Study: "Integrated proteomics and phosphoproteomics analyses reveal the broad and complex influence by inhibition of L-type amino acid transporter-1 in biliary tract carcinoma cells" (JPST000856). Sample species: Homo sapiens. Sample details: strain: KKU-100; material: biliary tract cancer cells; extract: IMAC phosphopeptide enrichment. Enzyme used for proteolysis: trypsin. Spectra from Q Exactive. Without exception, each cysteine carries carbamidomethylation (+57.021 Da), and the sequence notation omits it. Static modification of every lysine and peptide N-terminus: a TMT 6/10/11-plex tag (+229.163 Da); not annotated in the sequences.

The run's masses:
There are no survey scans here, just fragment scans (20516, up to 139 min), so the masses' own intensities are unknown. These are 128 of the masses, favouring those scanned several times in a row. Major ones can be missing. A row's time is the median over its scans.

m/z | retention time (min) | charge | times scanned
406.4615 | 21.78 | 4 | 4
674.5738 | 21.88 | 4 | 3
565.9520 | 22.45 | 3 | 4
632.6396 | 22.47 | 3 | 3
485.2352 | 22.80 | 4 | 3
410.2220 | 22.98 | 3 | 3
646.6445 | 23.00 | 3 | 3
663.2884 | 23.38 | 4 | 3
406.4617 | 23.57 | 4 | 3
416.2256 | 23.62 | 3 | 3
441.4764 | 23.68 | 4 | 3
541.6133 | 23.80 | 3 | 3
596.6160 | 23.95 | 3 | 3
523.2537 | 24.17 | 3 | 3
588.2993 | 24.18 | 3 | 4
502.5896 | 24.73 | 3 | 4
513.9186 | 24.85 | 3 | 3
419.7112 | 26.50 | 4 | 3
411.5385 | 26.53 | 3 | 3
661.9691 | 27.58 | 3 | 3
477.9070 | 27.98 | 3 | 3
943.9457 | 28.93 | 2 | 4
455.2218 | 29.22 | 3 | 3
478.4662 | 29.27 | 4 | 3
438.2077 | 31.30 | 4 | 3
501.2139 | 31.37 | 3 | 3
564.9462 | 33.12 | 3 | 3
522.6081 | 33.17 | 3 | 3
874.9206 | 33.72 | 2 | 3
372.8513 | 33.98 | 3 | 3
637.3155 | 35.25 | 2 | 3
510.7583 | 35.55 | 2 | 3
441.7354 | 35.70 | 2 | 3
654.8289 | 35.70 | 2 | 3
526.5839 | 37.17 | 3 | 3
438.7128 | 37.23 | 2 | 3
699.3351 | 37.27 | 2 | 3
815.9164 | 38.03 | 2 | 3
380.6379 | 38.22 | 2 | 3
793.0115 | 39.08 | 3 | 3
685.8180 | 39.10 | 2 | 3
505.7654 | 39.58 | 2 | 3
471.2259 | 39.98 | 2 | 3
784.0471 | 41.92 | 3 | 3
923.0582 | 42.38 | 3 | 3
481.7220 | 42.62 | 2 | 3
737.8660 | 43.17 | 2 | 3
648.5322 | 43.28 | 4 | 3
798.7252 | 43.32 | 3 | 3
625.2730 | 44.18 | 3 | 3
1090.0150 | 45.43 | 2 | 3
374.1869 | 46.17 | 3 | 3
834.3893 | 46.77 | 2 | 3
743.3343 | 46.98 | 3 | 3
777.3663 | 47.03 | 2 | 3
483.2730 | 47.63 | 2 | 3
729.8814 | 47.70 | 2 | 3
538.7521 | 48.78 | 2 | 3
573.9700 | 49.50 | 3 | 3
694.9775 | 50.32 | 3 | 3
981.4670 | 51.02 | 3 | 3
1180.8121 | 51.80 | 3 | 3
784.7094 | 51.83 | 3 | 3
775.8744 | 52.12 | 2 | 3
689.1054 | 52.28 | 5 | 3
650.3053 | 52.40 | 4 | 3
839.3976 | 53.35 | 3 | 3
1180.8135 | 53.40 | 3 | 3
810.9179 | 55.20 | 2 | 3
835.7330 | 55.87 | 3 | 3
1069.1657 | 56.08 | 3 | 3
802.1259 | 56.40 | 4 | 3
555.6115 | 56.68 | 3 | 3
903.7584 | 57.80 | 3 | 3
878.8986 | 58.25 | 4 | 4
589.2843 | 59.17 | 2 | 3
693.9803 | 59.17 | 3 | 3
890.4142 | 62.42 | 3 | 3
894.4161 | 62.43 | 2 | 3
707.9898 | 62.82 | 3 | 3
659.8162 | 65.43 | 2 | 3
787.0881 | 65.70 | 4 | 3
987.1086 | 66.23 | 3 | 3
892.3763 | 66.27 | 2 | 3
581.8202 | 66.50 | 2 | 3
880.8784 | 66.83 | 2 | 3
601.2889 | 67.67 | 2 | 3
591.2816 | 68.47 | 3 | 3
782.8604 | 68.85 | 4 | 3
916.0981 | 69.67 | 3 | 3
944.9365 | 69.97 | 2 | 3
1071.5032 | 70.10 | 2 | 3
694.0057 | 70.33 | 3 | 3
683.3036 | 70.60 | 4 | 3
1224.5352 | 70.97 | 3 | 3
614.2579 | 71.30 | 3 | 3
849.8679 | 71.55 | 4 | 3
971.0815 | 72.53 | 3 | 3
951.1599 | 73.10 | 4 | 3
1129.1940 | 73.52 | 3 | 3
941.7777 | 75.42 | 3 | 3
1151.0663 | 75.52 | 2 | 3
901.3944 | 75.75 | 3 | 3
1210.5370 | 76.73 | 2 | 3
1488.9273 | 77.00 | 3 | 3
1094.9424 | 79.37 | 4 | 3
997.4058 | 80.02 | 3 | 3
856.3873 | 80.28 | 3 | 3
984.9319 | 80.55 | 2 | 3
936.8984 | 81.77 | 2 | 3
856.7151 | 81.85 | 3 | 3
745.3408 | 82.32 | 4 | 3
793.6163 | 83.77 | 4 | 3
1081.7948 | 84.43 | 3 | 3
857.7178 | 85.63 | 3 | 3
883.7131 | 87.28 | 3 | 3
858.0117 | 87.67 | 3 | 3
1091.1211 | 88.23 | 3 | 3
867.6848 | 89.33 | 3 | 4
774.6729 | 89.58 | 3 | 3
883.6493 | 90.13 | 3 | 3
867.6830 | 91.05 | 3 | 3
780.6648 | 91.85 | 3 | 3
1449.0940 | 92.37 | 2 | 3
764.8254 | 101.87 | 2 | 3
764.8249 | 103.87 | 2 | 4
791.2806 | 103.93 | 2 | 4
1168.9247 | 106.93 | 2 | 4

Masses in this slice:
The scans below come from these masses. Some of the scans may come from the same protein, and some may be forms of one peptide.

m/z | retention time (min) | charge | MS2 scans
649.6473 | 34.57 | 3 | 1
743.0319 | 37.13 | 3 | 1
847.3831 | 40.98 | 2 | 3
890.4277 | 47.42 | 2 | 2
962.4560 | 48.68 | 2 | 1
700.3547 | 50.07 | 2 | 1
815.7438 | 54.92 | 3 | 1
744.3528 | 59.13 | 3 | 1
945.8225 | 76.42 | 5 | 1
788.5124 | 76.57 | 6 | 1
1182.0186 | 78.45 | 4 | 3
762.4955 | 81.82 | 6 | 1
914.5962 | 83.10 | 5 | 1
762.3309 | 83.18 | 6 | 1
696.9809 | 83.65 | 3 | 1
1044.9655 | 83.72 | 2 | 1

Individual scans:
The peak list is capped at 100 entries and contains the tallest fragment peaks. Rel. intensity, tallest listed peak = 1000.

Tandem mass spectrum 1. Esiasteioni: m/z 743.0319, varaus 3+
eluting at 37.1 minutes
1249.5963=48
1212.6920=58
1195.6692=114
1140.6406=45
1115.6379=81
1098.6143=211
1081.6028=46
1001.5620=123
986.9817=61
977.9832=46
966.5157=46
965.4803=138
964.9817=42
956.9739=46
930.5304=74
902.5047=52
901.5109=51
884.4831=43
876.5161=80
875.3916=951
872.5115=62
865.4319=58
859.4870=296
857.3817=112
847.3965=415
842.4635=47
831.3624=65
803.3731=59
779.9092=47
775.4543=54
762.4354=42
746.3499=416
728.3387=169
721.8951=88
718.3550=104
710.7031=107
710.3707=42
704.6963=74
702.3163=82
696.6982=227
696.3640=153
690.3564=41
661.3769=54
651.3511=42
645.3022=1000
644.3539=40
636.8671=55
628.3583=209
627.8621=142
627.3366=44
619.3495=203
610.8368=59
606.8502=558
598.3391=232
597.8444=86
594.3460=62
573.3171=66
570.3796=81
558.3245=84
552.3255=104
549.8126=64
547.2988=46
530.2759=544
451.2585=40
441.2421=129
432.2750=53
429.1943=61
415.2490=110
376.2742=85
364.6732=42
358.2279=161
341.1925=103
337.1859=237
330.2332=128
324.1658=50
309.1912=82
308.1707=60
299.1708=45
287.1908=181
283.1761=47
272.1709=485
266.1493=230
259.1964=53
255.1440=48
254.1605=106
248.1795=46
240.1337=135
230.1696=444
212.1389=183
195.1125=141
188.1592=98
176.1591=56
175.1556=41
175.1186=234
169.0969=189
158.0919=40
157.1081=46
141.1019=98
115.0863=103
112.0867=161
Assigned peaks:
  175.1186 y1 +R
  272.1709 y2 +P
  287.1908 b1 +G
  358.2279 b2 +A
  415.2490 b3 +G
  530.2759 b4 +D
  645.3022 b5 +D
  746.3499 b6 +T
  875.3916 b7 +E
  157.1081 y1-H2O
  158.0919 y1-NH3
  254.1605 y2-H2O
  255.1440 y2-NH3
  341.1925 y3-H3PO4
  594.3460 y5-H3PO4
  627.8621 y12-H3PO4^2
  728.3387 b6-H2O
  857.3817 b7-H2O
  259.1964 a1
  330.2332 a2
  718.3550 a6
  847.3965 a7
  710.3707 prec-H3PO4^3
  240.1337 int. PAA
  266.1493 int. PPA
  337.1859 int. PPAA
  112.0867 R-NH3 immonium
  230.1696 cleaved tag
  628.3583 y12-H3PO4^2 13C
First choice: GAGDDTEPPAAPARPRS[Phospho]PR (confidence 0.99)
Source protein: Voltage-dependent calcium channel beta subunit-associated regulatory protein (CBARP, Q8N350)

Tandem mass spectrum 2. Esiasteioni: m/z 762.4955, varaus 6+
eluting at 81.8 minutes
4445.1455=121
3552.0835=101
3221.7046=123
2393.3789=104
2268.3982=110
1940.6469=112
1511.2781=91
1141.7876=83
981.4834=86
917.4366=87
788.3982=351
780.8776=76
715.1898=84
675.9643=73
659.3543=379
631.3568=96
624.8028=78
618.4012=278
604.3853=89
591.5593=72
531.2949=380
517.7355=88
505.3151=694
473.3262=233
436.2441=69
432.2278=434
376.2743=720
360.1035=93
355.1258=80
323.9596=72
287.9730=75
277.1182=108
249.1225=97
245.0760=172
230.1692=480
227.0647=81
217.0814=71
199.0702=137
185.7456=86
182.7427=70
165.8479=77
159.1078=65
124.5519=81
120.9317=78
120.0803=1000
Assigned peaks:
  376.2743 y1 +K
  505.3151 y2 +E
  618.4012 y3 +L
  432.2278 b2 +SD
  531.2949 b3 +V
  659.3543 b4 +Q
  788.3982 b5 +E
  917.4366 b6 +E
  631.3568 a4
  199.0702 int. DT-H2O
  217.0814 int. DT
  227.0647 int. ED-H2O
  245.0760 int. ED
  249.1225 int. FE-CO
  277.1182 int. FE
  120.0803 F immonium
  230.1692 cleaved tag
First choice: SDVQEES[Phospho]EGSDTDDNKDS[Phospho]AAFEDNEVQDEFLEK selected as M+1 (confidence 0.20); SDVQEES[Phospho]EGS[Phospho]DTDDNKDSAAFEDNEVQDEFLEK selected as M+1 (confidence 0.20); SDVQEES[Phospho]EGSDT[Phospho]DDNKDSAAFEDNEVQDEFLEK selected as M+1 (confidence 0.15); SDVQEES[Phospho]EGS[Phospho]DTDDNKDSAAFEDN[Deamidated]EVQDEFLEK (confidence 0.05)
Source protein: Tyrosine-protein kinase BAZ1B (BAZ1B, Q9UIG0), if the peptide is right

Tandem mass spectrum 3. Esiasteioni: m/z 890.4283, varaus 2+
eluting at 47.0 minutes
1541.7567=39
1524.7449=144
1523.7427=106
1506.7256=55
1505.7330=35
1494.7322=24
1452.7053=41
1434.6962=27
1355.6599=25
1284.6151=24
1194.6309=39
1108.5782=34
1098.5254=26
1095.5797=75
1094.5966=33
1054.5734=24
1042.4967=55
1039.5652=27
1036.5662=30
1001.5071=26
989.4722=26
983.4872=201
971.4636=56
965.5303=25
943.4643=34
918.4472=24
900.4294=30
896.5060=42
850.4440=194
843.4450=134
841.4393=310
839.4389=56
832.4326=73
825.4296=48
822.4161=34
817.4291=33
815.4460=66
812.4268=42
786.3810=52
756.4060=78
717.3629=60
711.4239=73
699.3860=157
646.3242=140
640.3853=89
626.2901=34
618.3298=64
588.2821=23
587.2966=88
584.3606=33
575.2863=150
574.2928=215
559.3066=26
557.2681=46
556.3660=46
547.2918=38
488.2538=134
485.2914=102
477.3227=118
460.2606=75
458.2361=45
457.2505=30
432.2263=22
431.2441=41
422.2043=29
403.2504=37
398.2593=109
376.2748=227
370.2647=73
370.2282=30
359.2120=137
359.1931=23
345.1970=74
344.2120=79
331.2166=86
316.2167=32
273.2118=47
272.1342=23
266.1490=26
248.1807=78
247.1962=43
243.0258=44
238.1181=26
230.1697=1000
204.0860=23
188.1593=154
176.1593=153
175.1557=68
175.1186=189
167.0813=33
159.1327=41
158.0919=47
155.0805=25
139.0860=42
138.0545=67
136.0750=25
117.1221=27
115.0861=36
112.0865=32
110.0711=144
Assigned peaks:
  376.2748 y1 +K
  477.3227 y2 +T
  640.3853 y3 +Y
  711.4239 y4 +A
  896.5060 y7 +GGA
  359.2120 b1 +E
  488.2538 b2 +E
  575.2863 b3 +S
  646.3242 b4 +A
  717.3629 b5 +A
  965.5303 y8-H3PO4
  1036.5662 y9-H3PO4
  1194.6309 y11-H3PO4
  786.3810 b6-H3PO4
  900.4294 b8-H3PO4
  971.4636 b9-H3PO4
  1042.4967 b10-H3PO4
  331.2166 a1
  460.2606 a2
  547.2918 a3
  618.3298 a4
  841.4393 prec-H3PO4^2
  136.0750 Y immonium
  230.1697 cleaved tag
First choice: EESAAS[Phospho]GGAAYTK (confidence 0.99)
Source protein: Thyroid hormone receptor-associated protein 3 (THRAP3, Q9Y2W1)

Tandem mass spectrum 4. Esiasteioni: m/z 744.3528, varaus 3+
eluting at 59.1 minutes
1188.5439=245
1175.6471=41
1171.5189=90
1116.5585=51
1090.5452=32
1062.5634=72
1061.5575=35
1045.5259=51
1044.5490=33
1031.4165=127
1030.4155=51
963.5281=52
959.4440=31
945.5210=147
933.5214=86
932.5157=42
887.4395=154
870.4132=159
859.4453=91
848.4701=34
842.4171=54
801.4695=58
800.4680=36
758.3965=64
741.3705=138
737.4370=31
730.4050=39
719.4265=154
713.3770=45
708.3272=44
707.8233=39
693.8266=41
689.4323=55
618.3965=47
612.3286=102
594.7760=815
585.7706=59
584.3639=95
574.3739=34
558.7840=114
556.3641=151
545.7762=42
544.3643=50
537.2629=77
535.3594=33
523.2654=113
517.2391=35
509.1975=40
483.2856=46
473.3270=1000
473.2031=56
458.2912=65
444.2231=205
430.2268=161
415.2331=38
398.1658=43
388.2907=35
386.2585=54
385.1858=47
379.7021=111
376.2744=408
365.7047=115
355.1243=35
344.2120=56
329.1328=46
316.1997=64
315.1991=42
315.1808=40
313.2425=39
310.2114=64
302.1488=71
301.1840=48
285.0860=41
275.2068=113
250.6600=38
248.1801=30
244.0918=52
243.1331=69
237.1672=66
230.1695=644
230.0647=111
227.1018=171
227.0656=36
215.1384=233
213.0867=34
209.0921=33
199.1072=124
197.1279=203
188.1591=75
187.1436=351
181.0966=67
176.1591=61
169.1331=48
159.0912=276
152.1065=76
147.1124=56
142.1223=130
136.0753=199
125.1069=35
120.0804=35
Assigned peaks:
  376.2744 y1 +K
  473.3270 y2 +P
  237.1672 y2^2
  344.2120 b1 +N
  250.6600 b2^2 +R
  315.1808 b3^2 +E
  758.3965 b4 +E
  379.7021 b4^2
  887.4395 b5 +E
  444.2231 b5^2
  537.2629 b6^2 +W
  1188.5439 b7 +D
  594.7760 b7^2
  707.8233 b9^2 +PE
  556.3641 y3-H3PO4
  719.4265 y4-H3PO4
  848.4701 y5-H3PO4
  945.5210 y6-H3PO4
  483.2856 b2-NH3
  612.3286 b3-NH3
  741.3705 b4-NH3
  870.4132 b5-NH3
  1171.5189 b7-NH3
  585.7706 b7-H2O^2
  730.4050 a4
  859.4453 a5
  199.1072 int. PE-CO
  209.0921 int. PE-H2O
  213.0867 int. DP
  227.1018 int. PE
  136.0753 Y immonium
  159.0912 W immonium
  230.1695 cleaved tag
  708.3272 b9^2 13C
First choice: NREEEWDPEYT[Phospho]PK (confidence 0.99)
Source protein: Thyroid hormone receptor-associated protein 3 (THRAP3, Q9Y2W1)

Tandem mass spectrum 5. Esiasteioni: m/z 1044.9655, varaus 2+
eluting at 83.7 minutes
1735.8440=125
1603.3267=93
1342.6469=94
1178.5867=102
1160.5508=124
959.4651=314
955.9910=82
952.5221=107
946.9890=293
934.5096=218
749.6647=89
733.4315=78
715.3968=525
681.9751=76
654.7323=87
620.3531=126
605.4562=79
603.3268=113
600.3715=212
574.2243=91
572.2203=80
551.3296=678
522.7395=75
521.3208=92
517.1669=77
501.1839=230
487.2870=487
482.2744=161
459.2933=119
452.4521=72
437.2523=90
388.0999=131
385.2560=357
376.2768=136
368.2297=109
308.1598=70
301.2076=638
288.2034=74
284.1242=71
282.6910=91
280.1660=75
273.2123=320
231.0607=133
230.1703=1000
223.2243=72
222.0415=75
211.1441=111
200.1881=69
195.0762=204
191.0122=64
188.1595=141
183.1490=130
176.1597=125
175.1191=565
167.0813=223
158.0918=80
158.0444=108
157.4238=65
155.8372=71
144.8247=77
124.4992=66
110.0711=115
Assigned peaks:
  175.1191 y1 +R
  288.2034 y2 +L
  385.2560 y3 +P
  301.2076 b1 +A
  487.2870 b2 +W
  600.3715 b3 +L
  715.3968 b4 +D
  959.4651 b6 +ED
  1160.5508 b8 +SN
  158.0918 y1-NH3
  368.2297 y3-NH3
  551.3296 y5-H3PO4
  1342.6469 b10-H3PO4
  273.2123 a1
  459.2933 a2
  183.1490 int. PL-CO
  211.1441 int. PL
  230.1703 cleaved tag
First choice: AWLDEDSNLS[Phospho]PS[Phospho]PLR (confidence 0.95)
Source protein: INO80 complex subunit B (INO80B, Q9C086)

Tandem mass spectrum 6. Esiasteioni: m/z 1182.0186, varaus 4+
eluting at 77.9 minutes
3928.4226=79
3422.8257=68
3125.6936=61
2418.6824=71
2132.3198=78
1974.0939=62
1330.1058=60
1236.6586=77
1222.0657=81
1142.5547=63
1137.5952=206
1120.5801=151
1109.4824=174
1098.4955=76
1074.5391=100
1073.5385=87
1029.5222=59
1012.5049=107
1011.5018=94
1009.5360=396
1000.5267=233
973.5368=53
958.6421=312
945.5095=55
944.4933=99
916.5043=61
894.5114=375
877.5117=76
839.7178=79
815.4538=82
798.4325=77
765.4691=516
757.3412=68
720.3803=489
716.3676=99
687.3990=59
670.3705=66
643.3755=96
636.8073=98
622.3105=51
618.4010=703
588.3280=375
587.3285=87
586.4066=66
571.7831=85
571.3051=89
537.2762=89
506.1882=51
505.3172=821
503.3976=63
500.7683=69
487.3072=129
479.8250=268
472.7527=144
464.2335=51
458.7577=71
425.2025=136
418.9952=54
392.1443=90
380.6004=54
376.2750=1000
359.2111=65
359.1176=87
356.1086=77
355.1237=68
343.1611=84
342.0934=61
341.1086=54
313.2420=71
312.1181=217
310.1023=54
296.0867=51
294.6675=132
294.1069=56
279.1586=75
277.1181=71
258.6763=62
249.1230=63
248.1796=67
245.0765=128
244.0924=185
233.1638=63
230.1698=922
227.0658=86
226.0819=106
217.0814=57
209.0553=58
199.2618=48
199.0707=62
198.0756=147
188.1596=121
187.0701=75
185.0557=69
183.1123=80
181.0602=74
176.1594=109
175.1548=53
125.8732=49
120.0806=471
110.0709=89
Assigned peaks:
  376.2750 y1 +K
  505.3172 y2 +E
  618.4010 y3 +L
  765.4691 y4 +F
  894.5114 y5 +E
  1009.5360 y6 +D
  1137.5952 y7 +Q
  1236.6586 y8 +V
  588.3280 b3 +RSD
  294.6675 b3^2
  687.3990 b4 +V
  815.4538 b5 +Q
  944.4933 b6 +E
  472.7527 b6^2
  1073.5385 b7 +E
  537.2762 b7^2
  487.3072 y2-H2O
  571.3051 b3-NH3
  670.3705 b4-NH3
  798.4325 b5-NH3
  1142.5547 b8-H3PO4
  571.7831 b8-H3PO4^2
  916.5043 a6
  187.0701 int. EG
  199.0707 int. DT-H2O
  217.0814 int. DT
  226.0819 int. NE-H2O
  227.0658 int. ED-H2O
  244.0924 int. NE
  245.0765 int. ED
  249.1230 int. FE-CO
  277.1181 int. FE
  341.1086 int. EDN-H2O
  343.1611 int. DVQ
  359.1176 int. EDN
  392.1443 int. FED
  506.1882 int. FEDN
  120.0806 F immonium
  230.1698 cleaved tag
  1074.5391 b7 13C
First choice: RSDVQEES[Phospho]EGS[Phospho]DTDDNKDSAAFEDNEVQDEFLEK (confidence 0.35); RSDVQEES[Phospho]EGSDTDDNKDS[Phospho]AAFEDNEVQDEFLEK (confidence 0.25); RSDVQEES[Phospho]EGSDT[Phospho]DDNKDSAAFEDNEVQDEFLEK (confidence 0.25)
The site of the modification is ambiguous.
Source protein: Tyrosine-protein kinase BAZ1B (BAZ1B, Q9UIG0)

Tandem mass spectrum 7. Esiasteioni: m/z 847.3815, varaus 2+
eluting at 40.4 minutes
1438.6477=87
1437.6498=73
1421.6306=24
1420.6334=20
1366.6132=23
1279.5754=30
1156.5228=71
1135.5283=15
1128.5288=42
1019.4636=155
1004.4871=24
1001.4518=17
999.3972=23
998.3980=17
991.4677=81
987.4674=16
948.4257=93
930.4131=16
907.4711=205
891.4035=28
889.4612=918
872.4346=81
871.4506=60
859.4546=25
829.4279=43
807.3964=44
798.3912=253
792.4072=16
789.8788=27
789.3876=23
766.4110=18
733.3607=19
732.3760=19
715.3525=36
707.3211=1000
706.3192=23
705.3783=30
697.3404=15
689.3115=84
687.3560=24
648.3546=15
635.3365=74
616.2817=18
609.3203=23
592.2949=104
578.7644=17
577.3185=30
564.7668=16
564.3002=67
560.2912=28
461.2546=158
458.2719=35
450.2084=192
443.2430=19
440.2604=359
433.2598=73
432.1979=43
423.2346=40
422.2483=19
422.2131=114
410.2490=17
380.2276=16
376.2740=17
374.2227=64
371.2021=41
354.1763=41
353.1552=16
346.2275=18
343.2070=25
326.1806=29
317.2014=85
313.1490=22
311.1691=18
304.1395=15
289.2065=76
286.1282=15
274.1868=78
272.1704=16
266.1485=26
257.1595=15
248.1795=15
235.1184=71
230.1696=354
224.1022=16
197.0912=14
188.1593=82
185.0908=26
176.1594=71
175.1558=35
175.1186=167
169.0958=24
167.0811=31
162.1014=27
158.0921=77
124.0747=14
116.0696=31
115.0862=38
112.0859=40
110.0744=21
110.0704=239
Assigned peaks:
  175.1186 y1 +R
  274.1868 y2 +V
  317.2014 b1 +S
  374.2227 b2 +G
  461.2546 b3 +S
  592.2949 b4 +M
  707.3211 b5 +D
  891.4035 b7 +PS
  948.4257 b8 +G
  1019.4636 b9 +A
  1156.5228 b10 +H
  578.7644 b10^2
  158.0921 y1-NH3
  257.1595 y2-NH3
  343.2070 y3-H3PO4
  440.2604 y4-H3PO4
  577.3185 y5-H3PO4
  648.3546 y6-H3PO4
  705.3783 y7-H3PO4
  792.4072 y8-H3PO4
  889.4612 y9-H3PO4
  1004.4871 y10-H3PO4
  1135.5283 y11-H3PO4
  1279.5754 y13-H3PO4
  443.2430 b3-H2O
  689.3115 b5-H2O
  930.4131 b8-H2O
  1001.4518 b9-H2O
  289.2065 a1
  346.2275 a2
  433.2598 a3
  564.3002 a4
  991.4677 a9
  1128.5288 a10
  798.3912 prec-H3PO4^2
  167.0811 int. PS-H2O
  185.0908 int. PS
  235.1184 int. HP
  313.1490 int. PSGA
  353.1552 int. SGAH
  450.2084 int. PSGAH
  110.0704 H immonium
  112.0859 R-NH3 immonium
  230.1696 cleaved tag
First choice: SGSMDPSGAHPS[Phospho]VR (confidence 0.99)
Source protein: KH domain-containing, RNA-binding, signal transduction-associated protein 1 (KHDRBS1, Q07666)

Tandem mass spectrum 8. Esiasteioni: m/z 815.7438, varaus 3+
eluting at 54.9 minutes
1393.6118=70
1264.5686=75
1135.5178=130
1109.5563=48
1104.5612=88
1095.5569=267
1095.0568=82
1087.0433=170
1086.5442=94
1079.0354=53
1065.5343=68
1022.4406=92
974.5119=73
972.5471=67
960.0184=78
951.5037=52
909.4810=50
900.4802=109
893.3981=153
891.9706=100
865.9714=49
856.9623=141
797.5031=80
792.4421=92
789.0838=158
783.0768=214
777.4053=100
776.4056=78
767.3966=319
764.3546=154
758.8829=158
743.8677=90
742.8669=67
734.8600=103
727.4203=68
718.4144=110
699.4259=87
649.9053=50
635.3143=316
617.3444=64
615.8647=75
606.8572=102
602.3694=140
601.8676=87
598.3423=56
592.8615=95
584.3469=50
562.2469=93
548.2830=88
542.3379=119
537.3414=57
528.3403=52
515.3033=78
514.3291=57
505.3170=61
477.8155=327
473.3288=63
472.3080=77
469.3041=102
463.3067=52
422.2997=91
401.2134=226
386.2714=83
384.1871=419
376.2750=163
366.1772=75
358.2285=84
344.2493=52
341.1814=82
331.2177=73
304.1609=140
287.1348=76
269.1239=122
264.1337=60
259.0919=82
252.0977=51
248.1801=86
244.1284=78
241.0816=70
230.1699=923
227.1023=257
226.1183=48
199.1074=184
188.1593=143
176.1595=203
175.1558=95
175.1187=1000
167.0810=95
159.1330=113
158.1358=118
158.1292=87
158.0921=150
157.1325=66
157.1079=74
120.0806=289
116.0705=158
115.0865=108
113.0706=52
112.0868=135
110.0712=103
Assigned peaks:
  175.1187 y1 +R
  304.1609 y2 +E
  401.2134 y3 +P
  548.2830 y4 +F
  635.3143 y5 +S
  764.3546 y6 +E
  893.3981 y7 +E
  1022.4406 y8 +E
  1135.5178 y9 +L
  1264.5686 y10 +E
  1393.6118 y11 +E
  358.2285 b1 +Q
  514.3291 b2 +R
  157.1079 y1-H2O
  158.0921 y1-NH3
  287.1348 y2-NH3
  384.1871 y3-NH3
  477.8155 b4-H3PO4^2
  542.3379 b5-H3PO4^2
  606.8572 b6-H3PO4^2
  792.4421 b9-H3PO4^2
  856.9623 b10-H3PO4^2
  900.4802 b11-H3PO4^2
  783.0768 prec-H3PO4^3
  112.0868 R-NH3 immonium
  120.0806 F immonium
  230.1699 cleaved tag
First choice: QRKT[Phospho]EELEEESFPER (confidence 0.99)
Source protein: Thyroid hormone receptor-associated protein 3 (THRAP3, Q9Y2W1)

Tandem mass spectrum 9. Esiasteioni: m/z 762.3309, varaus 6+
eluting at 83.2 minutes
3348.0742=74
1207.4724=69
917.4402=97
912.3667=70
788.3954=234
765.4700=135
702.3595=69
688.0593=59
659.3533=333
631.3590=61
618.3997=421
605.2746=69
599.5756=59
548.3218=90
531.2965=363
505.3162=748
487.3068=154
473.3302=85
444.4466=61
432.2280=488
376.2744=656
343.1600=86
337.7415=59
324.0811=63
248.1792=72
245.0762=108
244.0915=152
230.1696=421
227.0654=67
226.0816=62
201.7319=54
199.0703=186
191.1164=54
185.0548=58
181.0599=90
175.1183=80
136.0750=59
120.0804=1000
Assigned peaks:
  376.2744 y1 +K
  505.3162 y2 +E
  618.3997 y3 +L
  765.4700 y4 +F
  432.2280 b2 +SD
  531.2965 b3 +V
  659.3533 b4 +Q
  788.3954 b5 +E
  917.4402 b6 +E
  487.3068 y2-H2O
  631.3590 a4
  226.0816 int. NE-H2O
  227.0654 int. ED-H2O
  244.0915 int. NE
  245.0762 int. ED
  343.1600 int. DVQ
  702.3595 int. DDNK
  120.0804 F immonium
  230.1696 cleaved tag
First choice: SDVQEES[Phospho]EGSDTDDNKDS[Phospho]AAFEDNEVQDEFLEK (confidence 0.25); SDVQEES[Phospho]EGS[Phospho]DTDDNKDSAAFEDNEVQDEFLEK (confidence 0.25); SDVQEES[Phospho]EGSDT[Phospho]DDNKDSAAFEDNEVQDEFLEK (confidence 0.15); SDVQEESEGS[Phospho]DTDDNKDS[Phospho]AAFEDNEVQDEFLEK (confidence 0.10)
The site of the modification is ambiguous.
Source protein: Tyrosine-protein kinase BAZ1B (BAZ1B, Q9UIG0), if the peptide is right

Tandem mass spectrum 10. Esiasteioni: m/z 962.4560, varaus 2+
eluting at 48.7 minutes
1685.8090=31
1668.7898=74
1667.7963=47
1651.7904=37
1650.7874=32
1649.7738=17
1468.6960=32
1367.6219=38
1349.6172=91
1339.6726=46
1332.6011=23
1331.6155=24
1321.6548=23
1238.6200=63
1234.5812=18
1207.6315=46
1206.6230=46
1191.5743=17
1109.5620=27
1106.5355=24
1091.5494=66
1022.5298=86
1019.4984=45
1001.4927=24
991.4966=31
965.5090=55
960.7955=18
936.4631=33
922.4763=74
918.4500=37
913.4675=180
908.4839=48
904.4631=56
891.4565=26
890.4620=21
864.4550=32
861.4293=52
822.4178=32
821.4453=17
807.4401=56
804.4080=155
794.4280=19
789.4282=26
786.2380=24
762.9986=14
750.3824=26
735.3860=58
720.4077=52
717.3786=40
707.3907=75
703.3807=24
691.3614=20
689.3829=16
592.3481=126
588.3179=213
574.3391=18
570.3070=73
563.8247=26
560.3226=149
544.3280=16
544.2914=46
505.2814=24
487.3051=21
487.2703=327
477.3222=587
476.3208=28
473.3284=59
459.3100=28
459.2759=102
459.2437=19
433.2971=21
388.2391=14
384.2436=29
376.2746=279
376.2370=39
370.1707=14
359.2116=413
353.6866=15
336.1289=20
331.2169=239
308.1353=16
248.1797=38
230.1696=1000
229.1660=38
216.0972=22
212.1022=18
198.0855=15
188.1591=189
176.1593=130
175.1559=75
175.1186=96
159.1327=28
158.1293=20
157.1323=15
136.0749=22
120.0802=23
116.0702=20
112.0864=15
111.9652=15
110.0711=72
Assigned peaks:
  376.2746 y1 +K
  477.3222 y2 +T
  592.3481 y3 +D
  720.4077 y4 +Q
  807.4401 y5 +S
  908.4839 y6 +T
  965.5090 y7 +G
  1022.5298 y8 +G
  359.2116 b1 +E
  487.2703 b2 +Q
  588.3179 b3 +T
  735.3860 b4 +F
  459.3100 y2-H2O
  574.3391 y3-H2O
  703.3807 y4-NH3
  789.4282 y5-H2O
  891.4565 y6-NH3
  1091.5494 y9-H3PO4
  1238.6200 y10-H3PO4
  1339.6726 y11-H3PO4
  570.3070 b3-H2O
  717.3786 b4-H2O
  804.4080 b5-H3PO4
  861.4293 b6-H3PO4
  918.4500 b7-H3PO4
  1019.4984 b8-H3PO4
  1106.5355 b9-H3PO4
  1234.5812 b10-H3PO4
  1349.6172 b11-H3PO4
  331.2169 a1
  459.2759 a2
  560.3226 a3
  707.3907 a4
  913.4675 prec-H3PO4^2
  198.0855 int. SQ-H2O
  216.0972 int. SQ
  120.0802 F immonium
  230.1696 cleaved tag
First choice: EQTFS[Phospho]GGTSQDTK (confidence 0.99)
Source protein: Thyroid hormone receptor-associated protein 3 (THRAP3, Q9Y2W1)

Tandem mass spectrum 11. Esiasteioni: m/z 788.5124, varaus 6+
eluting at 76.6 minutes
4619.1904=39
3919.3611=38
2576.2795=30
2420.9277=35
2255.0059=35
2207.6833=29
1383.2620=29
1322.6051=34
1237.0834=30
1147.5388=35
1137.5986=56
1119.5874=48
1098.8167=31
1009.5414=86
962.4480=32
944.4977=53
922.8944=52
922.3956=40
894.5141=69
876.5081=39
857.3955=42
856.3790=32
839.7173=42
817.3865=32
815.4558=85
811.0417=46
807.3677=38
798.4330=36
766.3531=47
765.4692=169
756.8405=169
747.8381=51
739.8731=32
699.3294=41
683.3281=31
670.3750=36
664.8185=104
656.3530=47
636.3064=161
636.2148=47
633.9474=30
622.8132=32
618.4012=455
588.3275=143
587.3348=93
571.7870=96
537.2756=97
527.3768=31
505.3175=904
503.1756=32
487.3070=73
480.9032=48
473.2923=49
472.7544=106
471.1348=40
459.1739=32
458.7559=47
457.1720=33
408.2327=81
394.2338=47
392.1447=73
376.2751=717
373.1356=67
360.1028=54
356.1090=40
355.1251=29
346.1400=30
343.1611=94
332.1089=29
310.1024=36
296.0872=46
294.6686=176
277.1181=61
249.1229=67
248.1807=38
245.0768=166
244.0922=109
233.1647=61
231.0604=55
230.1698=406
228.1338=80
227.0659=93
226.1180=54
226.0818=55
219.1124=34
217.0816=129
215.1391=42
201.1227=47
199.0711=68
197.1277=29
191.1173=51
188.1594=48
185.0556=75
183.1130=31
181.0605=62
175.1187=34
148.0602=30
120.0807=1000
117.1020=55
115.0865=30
Assigned peaks:
  376.2751 y1 +K
  505.3175 y2 +E
  618.4012 y3 +L
  765.4692 y4 +F
  894.5141 y5 +E
  1009.5414 y6 +D
  1137.5986 y7 +Q
  588.3275 b3 +RSD
  294.6686 b3^2
  815.4558 b5 +VQ
  408.2327 b5^2
  944.4977 b6 +E
  472.7544 b6^2
  537.2756 b7^2 +E
  487.3070 y2-H2O
  876.5081 y5-H2O
  1119.5874 y7-H2O
  670.3750 b4-NH3
  798.4330 b5-NH3
  571.7870 b8-H3PO4^2
  636.3064 b9-H3PO4^2
  664.8185 b10-H3PO4^2
  191.1173 int. AF-CO
  199.0711 int. DT-H2O
  217.0816 int. DT
  219.1124 int. AF
  226.0818 int. NE-H2O
  227.0659 int. ED-H2O
  228.1338 int. VQ
  231.0604 int. DD
  244.0922 int. NE
  245.0768 int. ED
  249.1229 int. FE-CO
  277.1181 int. FE
  332.1089 int. DTD
  343.1611 int. DVQ
  355.1251 int. QDE-H2O
  373.1356 int. QDE
  392.1447 int. FED
  473.2923 int. KD
  587.3348 int. DNK
  120.0807 F immonium
  230.1698 cleaved tag
First choice: RSDVQEES[Phospho]EGSDTDDNKDS[Phospho]AAFEDNEVQDEFLEK selected as M+1 (confidence 0.30); RSDVQEES[Phospho]EGSDT[Phospho]DDNKDSAAFEDNEVQDEFLEK selected as M+1 (confidence 0.20); RSDVQEES[Phospho]EGS[Phospho]DTDDNKDSAAFEDNEVQDEFLEK selected as M+1 (confidence 0.20); RSDVQEES[Phospho]EGSDTDDNKDS[Phospho]AAFEDN[Deamidated]EVQDEFLEK (confidence 0.10)
Source protein: Tyrosine-protein kinase BAZ1B (BAZ1B, Q9UIG0), if the peptide is right

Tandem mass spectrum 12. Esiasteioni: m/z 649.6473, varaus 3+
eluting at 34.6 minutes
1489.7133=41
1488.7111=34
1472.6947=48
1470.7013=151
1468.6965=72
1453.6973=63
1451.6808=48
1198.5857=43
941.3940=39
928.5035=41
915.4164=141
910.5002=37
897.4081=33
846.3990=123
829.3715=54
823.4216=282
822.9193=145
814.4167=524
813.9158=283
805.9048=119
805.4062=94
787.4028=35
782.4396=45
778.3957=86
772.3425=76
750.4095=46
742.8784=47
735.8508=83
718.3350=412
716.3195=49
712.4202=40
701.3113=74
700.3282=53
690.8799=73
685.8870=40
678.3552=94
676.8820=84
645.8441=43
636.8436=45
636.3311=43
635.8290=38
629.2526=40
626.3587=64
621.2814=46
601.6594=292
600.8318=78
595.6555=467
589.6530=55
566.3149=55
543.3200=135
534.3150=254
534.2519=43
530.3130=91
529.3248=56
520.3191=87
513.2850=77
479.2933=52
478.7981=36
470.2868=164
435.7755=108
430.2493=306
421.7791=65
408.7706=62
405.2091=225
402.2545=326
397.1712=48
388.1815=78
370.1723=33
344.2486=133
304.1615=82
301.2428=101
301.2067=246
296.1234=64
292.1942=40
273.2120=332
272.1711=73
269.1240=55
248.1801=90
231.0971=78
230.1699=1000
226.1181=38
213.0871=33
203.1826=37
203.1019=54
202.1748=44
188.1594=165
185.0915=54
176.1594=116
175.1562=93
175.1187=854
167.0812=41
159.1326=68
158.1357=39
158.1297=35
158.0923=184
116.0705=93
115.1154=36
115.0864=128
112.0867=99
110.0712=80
Assigned peaks:
  175.1187 y1 +R
  304.1615 y2 +E
  405.2091 y3 +T
  534.2519 y4 +E
  621.2814 y5 +S
  718.3350 y6 +P
  846.3990 y7 +Q
  301.2067 b1 +A
  430.2493 b2 +E
  158.0923 y1-NH3
  388.1815 y3-NH3
  700.3282 y6-H2O
  701.3113 y6-NH3
  829.3715 y7-NH3
  915.4164 y8-H3PO4
  636.8436 y9-H3PO4^2
  513.2850 b3-CH4SO
  566.3149 b6-H3PO4^2
  273.2120 a1
  402.2545 a2
  112.0867 R-NH3 immonium
  230.1699 cleaved tag
First choice: AEM[Oxidation]KS[Phospho]QPSETER (confidence 0.99)
Source protein: Integrin alpha-3 (ITGA3, P26006)

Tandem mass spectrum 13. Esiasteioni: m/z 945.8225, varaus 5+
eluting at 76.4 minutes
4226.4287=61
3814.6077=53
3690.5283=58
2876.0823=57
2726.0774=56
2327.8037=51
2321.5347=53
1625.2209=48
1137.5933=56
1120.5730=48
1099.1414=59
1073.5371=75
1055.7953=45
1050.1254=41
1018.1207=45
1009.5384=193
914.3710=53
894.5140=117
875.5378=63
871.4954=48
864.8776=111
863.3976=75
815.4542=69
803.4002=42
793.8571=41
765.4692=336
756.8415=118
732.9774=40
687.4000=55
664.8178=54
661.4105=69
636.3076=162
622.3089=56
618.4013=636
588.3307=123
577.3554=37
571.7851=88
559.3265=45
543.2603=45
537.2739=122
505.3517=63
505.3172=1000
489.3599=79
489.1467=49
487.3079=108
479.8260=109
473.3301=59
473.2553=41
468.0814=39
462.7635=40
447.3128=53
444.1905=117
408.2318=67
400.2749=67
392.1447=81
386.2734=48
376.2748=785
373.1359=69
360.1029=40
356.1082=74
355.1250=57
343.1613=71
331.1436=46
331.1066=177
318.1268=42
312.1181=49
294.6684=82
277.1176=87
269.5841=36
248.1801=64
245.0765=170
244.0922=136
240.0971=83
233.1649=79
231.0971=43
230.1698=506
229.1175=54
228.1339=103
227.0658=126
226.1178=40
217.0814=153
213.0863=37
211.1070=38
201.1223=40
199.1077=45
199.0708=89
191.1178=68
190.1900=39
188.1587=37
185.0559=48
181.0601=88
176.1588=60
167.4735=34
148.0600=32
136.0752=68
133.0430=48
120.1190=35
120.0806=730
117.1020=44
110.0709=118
Assigned peaks:
  376.2748 y1 +K
  505.3172 y2 +E
  618.4013 y3 +L
  765.4692 y4 +F
  894.5140 y5 +E
  1009.5384 y6 +D
  1137.5933 y7 +Q
  386.2734 b1 +R
  588.3307 b3 +SD
  294.6684 b3^2
  687.4000 b4 +V
  815.4542 b5 +Q
  408.2318 b5^2
  1073.5371 b7 +EE
  537.2739 b7^2
  487.3079 y2-H2O
  1120.5730 y7-NH3
  571.7851 b8-H3PO4^2
  636.3076 b9-H3PO4^2
  664.8178 b10-H3PO4^2
  199.0708 int. DT-H2O
  201.1223 int. EV-CO
  211.1070 int. EV-H2O
  217.0814 int. DT
  227.0658 int. ED-H2O
  228.1339 int. VQ
  229.1175 int. EV
  244.0922 int. NE
  245.0765 int. ED
  277.1176 int. FE
  343.1613 int. DVQ
  355.1250 int. QDE-H2O
  373.1359 int. QDE
  392.1447 int. FED
  120.0806 F immonium
  230.1698 cleaved tag
First choice: RSDVQEES[Phospho]EGSDTDDNKDS[Phospho]AAFEDNEVQDEFLEK (confidence 0.30); RSDVQEES[Phospho]EGSDT[Phospho]DDNKDSAAFEDNEVQDEFLEK (confidence 0.30); RSDVQEES[Phospho]EGS[Phospho]DTDDNKDSAAFEDNEVQDEFLEK (confidence 0.25)
The site of the modification is ambiguous.
Source protein: Tyrosine-protein kinase BAZ1B (BAZ1B, Q9UIG0)

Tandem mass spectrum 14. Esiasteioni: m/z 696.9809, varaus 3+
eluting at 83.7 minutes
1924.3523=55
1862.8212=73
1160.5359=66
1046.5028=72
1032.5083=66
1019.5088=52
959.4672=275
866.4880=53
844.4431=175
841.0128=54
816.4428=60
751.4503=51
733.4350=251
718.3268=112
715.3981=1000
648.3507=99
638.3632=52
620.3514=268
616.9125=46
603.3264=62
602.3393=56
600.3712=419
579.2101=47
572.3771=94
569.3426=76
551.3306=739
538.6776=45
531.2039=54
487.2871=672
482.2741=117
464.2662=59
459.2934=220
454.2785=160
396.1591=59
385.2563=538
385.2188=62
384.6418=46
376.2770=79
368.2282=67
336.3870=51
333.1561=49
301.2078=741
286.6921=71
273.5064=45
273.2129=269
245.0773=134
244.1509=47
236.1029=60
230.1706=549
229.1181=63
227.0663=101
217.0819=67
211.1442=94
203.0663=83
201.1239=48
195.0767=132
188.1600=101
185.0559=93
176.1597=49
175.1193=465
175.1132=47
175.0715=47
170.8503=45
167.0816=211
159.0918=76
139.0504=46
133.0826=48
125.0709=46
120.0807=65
Same neutral mass as scan 5, at another charge and at about the same time. Shared peaks include scan 5's b1, b2, b3, b4, b6, b8, y1 and y3.
Assigned peaks:
  175.1193 y1 +R
  385.2563 y3 +PL
  301.2078 b1 +A
  487.2871 b2 +W
  600.3712 b3 +L
  715.3981 b4 +D
  844.4431 b5 +E
  959.4672 b6 +D
  1046.5028 b7 +S
  1160.5359 b8 +N
  368.2282 y3-NH3
  454.2785 y4-H3PO4
  551.3306 y5-H3PO4
  718.3268 y6-H3PO4
  273.2129 a1
  459.2934 a2
  572.3771 a3
  816.4428 a5
  175.0715 int. DS-CO
  185.0559 int. DS-H2O
  201.1239 int. LD-CO
  203.0663 int. DS
  211.1442 int. PL
  217.0819 int. DE-CO
  227.0663 int. DE-H2O
  229.1181 int. LD
  245.0773 int. DE
  159.0918 W immonium
  230.1706 cleaved tag
First choice: AWLDEDSNLS[Phospho]PS[Phospho]PLR (confidence 0.85); AWLDEDS[Phospho]NLSPS[Phospho]PLR (confidence 0.10)
The site of the modification is ambiguous.
Source protein: INO80 complex subunit B (INO80B, Q9C086)

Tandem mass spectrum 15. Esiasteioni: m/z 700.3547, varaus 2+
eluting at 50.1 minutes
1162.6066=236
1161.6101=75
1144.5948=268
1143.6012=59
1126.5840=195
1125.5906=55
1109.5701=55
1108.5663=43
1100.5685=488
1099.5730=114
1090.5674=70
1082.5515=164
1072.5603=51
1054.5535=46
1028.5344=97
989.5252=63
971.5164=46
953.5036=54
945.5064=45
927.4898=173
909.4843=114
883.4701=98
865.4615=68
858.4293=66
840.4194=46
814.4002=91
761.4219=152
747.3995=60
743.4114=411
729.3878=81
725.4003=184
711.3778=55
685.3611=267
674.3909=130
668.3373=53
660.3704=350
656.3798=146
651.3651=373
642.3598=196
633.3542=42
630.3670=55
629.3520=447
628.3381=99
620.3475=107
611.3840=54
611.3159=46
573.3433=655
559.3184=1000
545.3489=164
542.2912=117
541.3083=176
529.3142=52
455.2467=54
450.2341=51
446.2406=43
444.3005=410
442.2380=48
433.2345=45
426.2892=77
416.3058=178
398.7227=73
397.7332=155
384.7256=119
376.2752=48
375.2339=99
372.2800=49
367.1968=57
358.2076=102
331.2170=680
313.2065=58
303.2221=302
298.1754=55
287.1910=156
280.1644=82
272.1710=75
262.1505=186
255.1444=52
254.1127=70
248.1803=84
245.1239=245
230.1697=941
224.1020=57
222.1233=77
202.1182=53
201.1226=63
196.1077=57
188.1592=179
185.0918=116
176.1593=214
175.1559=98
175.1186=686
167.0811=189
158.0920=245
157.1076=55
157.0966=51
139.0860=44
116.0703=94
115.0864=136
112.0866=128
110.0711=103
Assigned peaks:
  175.1186 y1 +R
  262.1505 y2 +S
  375.2339 y3 +L
  559.3184 y5 +PS
  280.1644 y5^2
  331.2170 b1 +T
  444.3005 b2 +I
  573.3433 b3 +E
  674.3909 b4 +T
  157.1076 y1-H2O
  158.0920 y1-NH3
  245.1239 y2-NH3
  358.2076 y3-NH3
  541.3083 y5-H2O
  542.2912 y5-NH3
  628.3381 y6-H3PO4
  729.3878 y7-H3PO4
  858.4293 y8-H3PO4
  971.5164 y9-H3PO4
  426.2892 b2-H2O
  656.3798 b4-H2O
  743.4114 b5-H3PO4
  927.4898 b7-H3PO4
  303.2221 a1
  416.3058 a2
  545.3489 a3
  651.3651 prec-H3PO4^2
  157.0966 int. PS-CO
  167.0811 int. PS-H2O
  185.0918 int. PS
  201.1226 int. SL
  298.1754 int. PSL
  112.0866 R-NH3 immonium
  230.1697 cleaved tag
First choice: TIETS[Phospho]PSLSR (confidence 0.95)
Source protein: Fanconi anemia group I protein (FANCI, Q9NVI1)

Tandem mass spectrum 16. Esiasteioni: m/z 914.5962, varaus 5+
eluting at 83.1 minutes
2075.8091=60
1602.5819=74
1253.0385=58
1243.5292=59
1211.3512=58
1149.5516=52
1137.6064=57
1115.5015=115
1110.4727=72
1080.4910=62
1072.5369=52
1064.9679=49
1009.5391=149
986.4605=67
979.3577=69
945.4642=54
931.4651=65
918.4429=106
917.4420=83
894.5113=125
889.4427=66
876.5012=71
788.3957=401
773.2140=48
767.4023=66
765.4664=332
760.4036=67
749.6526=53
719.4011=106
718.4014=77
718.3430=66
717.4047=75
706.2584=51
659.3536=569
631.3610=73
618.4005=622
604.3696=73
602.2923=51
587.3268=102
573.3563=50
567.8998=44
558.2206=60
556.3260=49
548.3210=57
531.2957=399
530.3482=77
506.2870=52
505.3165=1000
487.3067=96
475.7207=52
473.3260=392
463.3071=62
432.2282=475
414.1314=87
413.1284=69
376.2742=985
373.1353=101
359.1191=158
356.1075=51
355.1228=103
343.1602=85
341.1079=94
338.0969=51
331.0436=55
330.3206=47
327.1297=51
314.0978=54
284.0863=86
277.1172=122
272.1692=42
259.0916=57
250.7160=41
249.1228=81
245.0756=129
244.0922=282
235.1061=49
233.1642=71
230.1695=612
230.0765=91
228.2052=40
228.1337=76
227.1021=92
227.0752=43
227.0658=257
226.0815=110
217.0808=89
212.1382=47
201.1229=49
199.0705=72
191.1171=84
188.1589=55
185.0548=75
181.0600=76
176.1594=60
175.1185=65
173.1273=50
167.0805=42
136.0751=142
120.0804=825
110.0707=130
Assigned peaks:
  376.2742 y1 +K
  505.3165 y2 +E
  618.4005 y3 +L
  765.4664 y4 +F
  894.5113 y5 +E
  1009.5391 y6 +D
  432.2282 b2 +SD
  531.2957 b3 +V
  659.3536 b4 +Q
  788.3957 b5 +E
  917.4420 b6 +E
  487.3067 y2-H2O
  876.5012 y5-H2O
  986.4605 b7-H3PO4
  1115.5015 b8-H3PO4
  631.3610 a4
  760.4036 a5
  889.4427 a6
  199.0705 int. DT-H2O
  217.0808 int. DT
  226.0815 int. NE-H2O
  227.0658 int. ED-H2O
  228.1337 int. VQ
  230.0765 int. DN
  244.0922 int. NE
  245.0756 int. ED
  249.1228 int. FE-CO
  259.0916 int. EE
  277.1172 int. FE
  341.1079 int. EDN-H2O
  343.1602 int. DVQ
  355.1228 int. QDE-H2O
  359.1191 int. EDN
  373.1353 int. QDE
  120.0804 F immonium
  230.1695 cleaved tag
First choice: SDVQEES[Phospho]EGS[Phospho]DTDDNKDSAAFEDNEVQDEFLEK (confidence 0.35); SDVQEES[Phospho]EGSDTDDNKDS[Phospho]AAFEDNEVQDEFLEK (confidence 0.25); SDVQEES[Phospho]EGSDT[Phospho]DDNKDSAAFEDNEVQDEFLEK (confidence 0.20); SDVQEESEGS[Phospho]DTDDNKDS[Phospho]AAFEDNEVQDEFLEK (confidence 0.05)
The site of the modification is ambiguous.
Source protein: Tyrosine-protein kinase BAZ1B (BAZ1B, Q9UIG0), if the peptide is right

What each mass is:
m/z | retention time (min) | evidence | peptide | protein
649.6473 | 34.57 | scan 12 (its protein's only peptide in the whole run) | AEM[Oxidation]KS[Phospho]QPSETER | ITGA3 (rests on one peptide)
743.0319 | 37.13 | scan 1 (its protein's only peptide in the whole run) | GAGDDTEPPAAPARPRS[Phospho]PR | CBARP (rests on one peptide)
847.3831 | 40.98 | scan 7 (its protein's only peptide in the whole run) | SGSMDPSGAHPS[Phospho]VR | KHDRBS1 (rests on one peptide)
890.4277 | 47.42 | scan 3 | EESAAS[Phospho]GGAAYTK | THRAP3
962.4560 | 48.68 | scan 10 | EQTFS[Phospho]GGTSQDTK | THRAP3
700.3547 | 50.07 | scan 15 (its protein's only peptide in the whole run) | TIETS[Phospho]PSLSR | FANCI (rests on one peptide)
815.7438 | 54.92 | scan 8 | QRKT[Phospho]EELEEESFPER | THRAP3
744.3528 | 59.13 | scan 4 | NREEEWDPEYT[Phospho]PK | THRAP3
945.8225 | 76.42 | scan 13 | RSDVQEES[Phospho]EGSDTDDNKDS[Phospho]AAFEDNEVQDEFLEK (site uncertain) | BAZ1B
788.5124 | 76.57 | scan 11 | RSDVQEES[Phospho]EGSDTDDNKDS[Phospho]AAFEDNEVQDEFLEK selected as M+1 (only a guess) | BAZ1B, if the peptide is right
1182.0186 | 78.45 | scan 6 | RSDVQEES[Phospho]EGS[Phospho]DTDDNKDSAAFEDNEVQDEFLEK (site uncertain) | BAZ1B
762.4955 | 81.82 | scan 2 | SDVQEES[Phospho]EGSDTDDNKDS[Phospho]AAFEDNEVQDEFLEK selected as M+1 (only a guess) | BAZ1B, if the peptide is right
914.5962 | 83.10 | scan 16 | SDVQEES[Phospho]EGS[Phospho]DTDDNKDSAAFEDNEVQDEFLEK (only a guess) | BAZ1B, if the peptide is right
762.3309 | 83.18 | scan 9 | SDVQEES[Phospho]EGSDTDDNKDS[Phospho]AAFEDNEVQDEFLEK (only a guess) | BAZ1B, if the peptide is right
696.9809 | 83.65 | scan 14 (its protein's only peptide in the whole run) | AWLDEDSNLS[Phospho]PS[Phospho]PLR (site uncertain) | INO80B (rests on one peptide)
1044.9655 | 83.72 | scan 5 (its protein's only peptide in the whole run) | AWLDEDSNLS[Phospho]PS[Phospho]PLR | INO80B (rests on one peptide)

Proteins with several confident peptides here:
- Scans 3, 4, 8 and 10: 4 peptides of Thyroid hormone receptor-associated protein 3 (THRAP3, Q9Y2W1). These scans cover residues 203-215, 334-346, 484-498 and 864-876 of its 955 residues.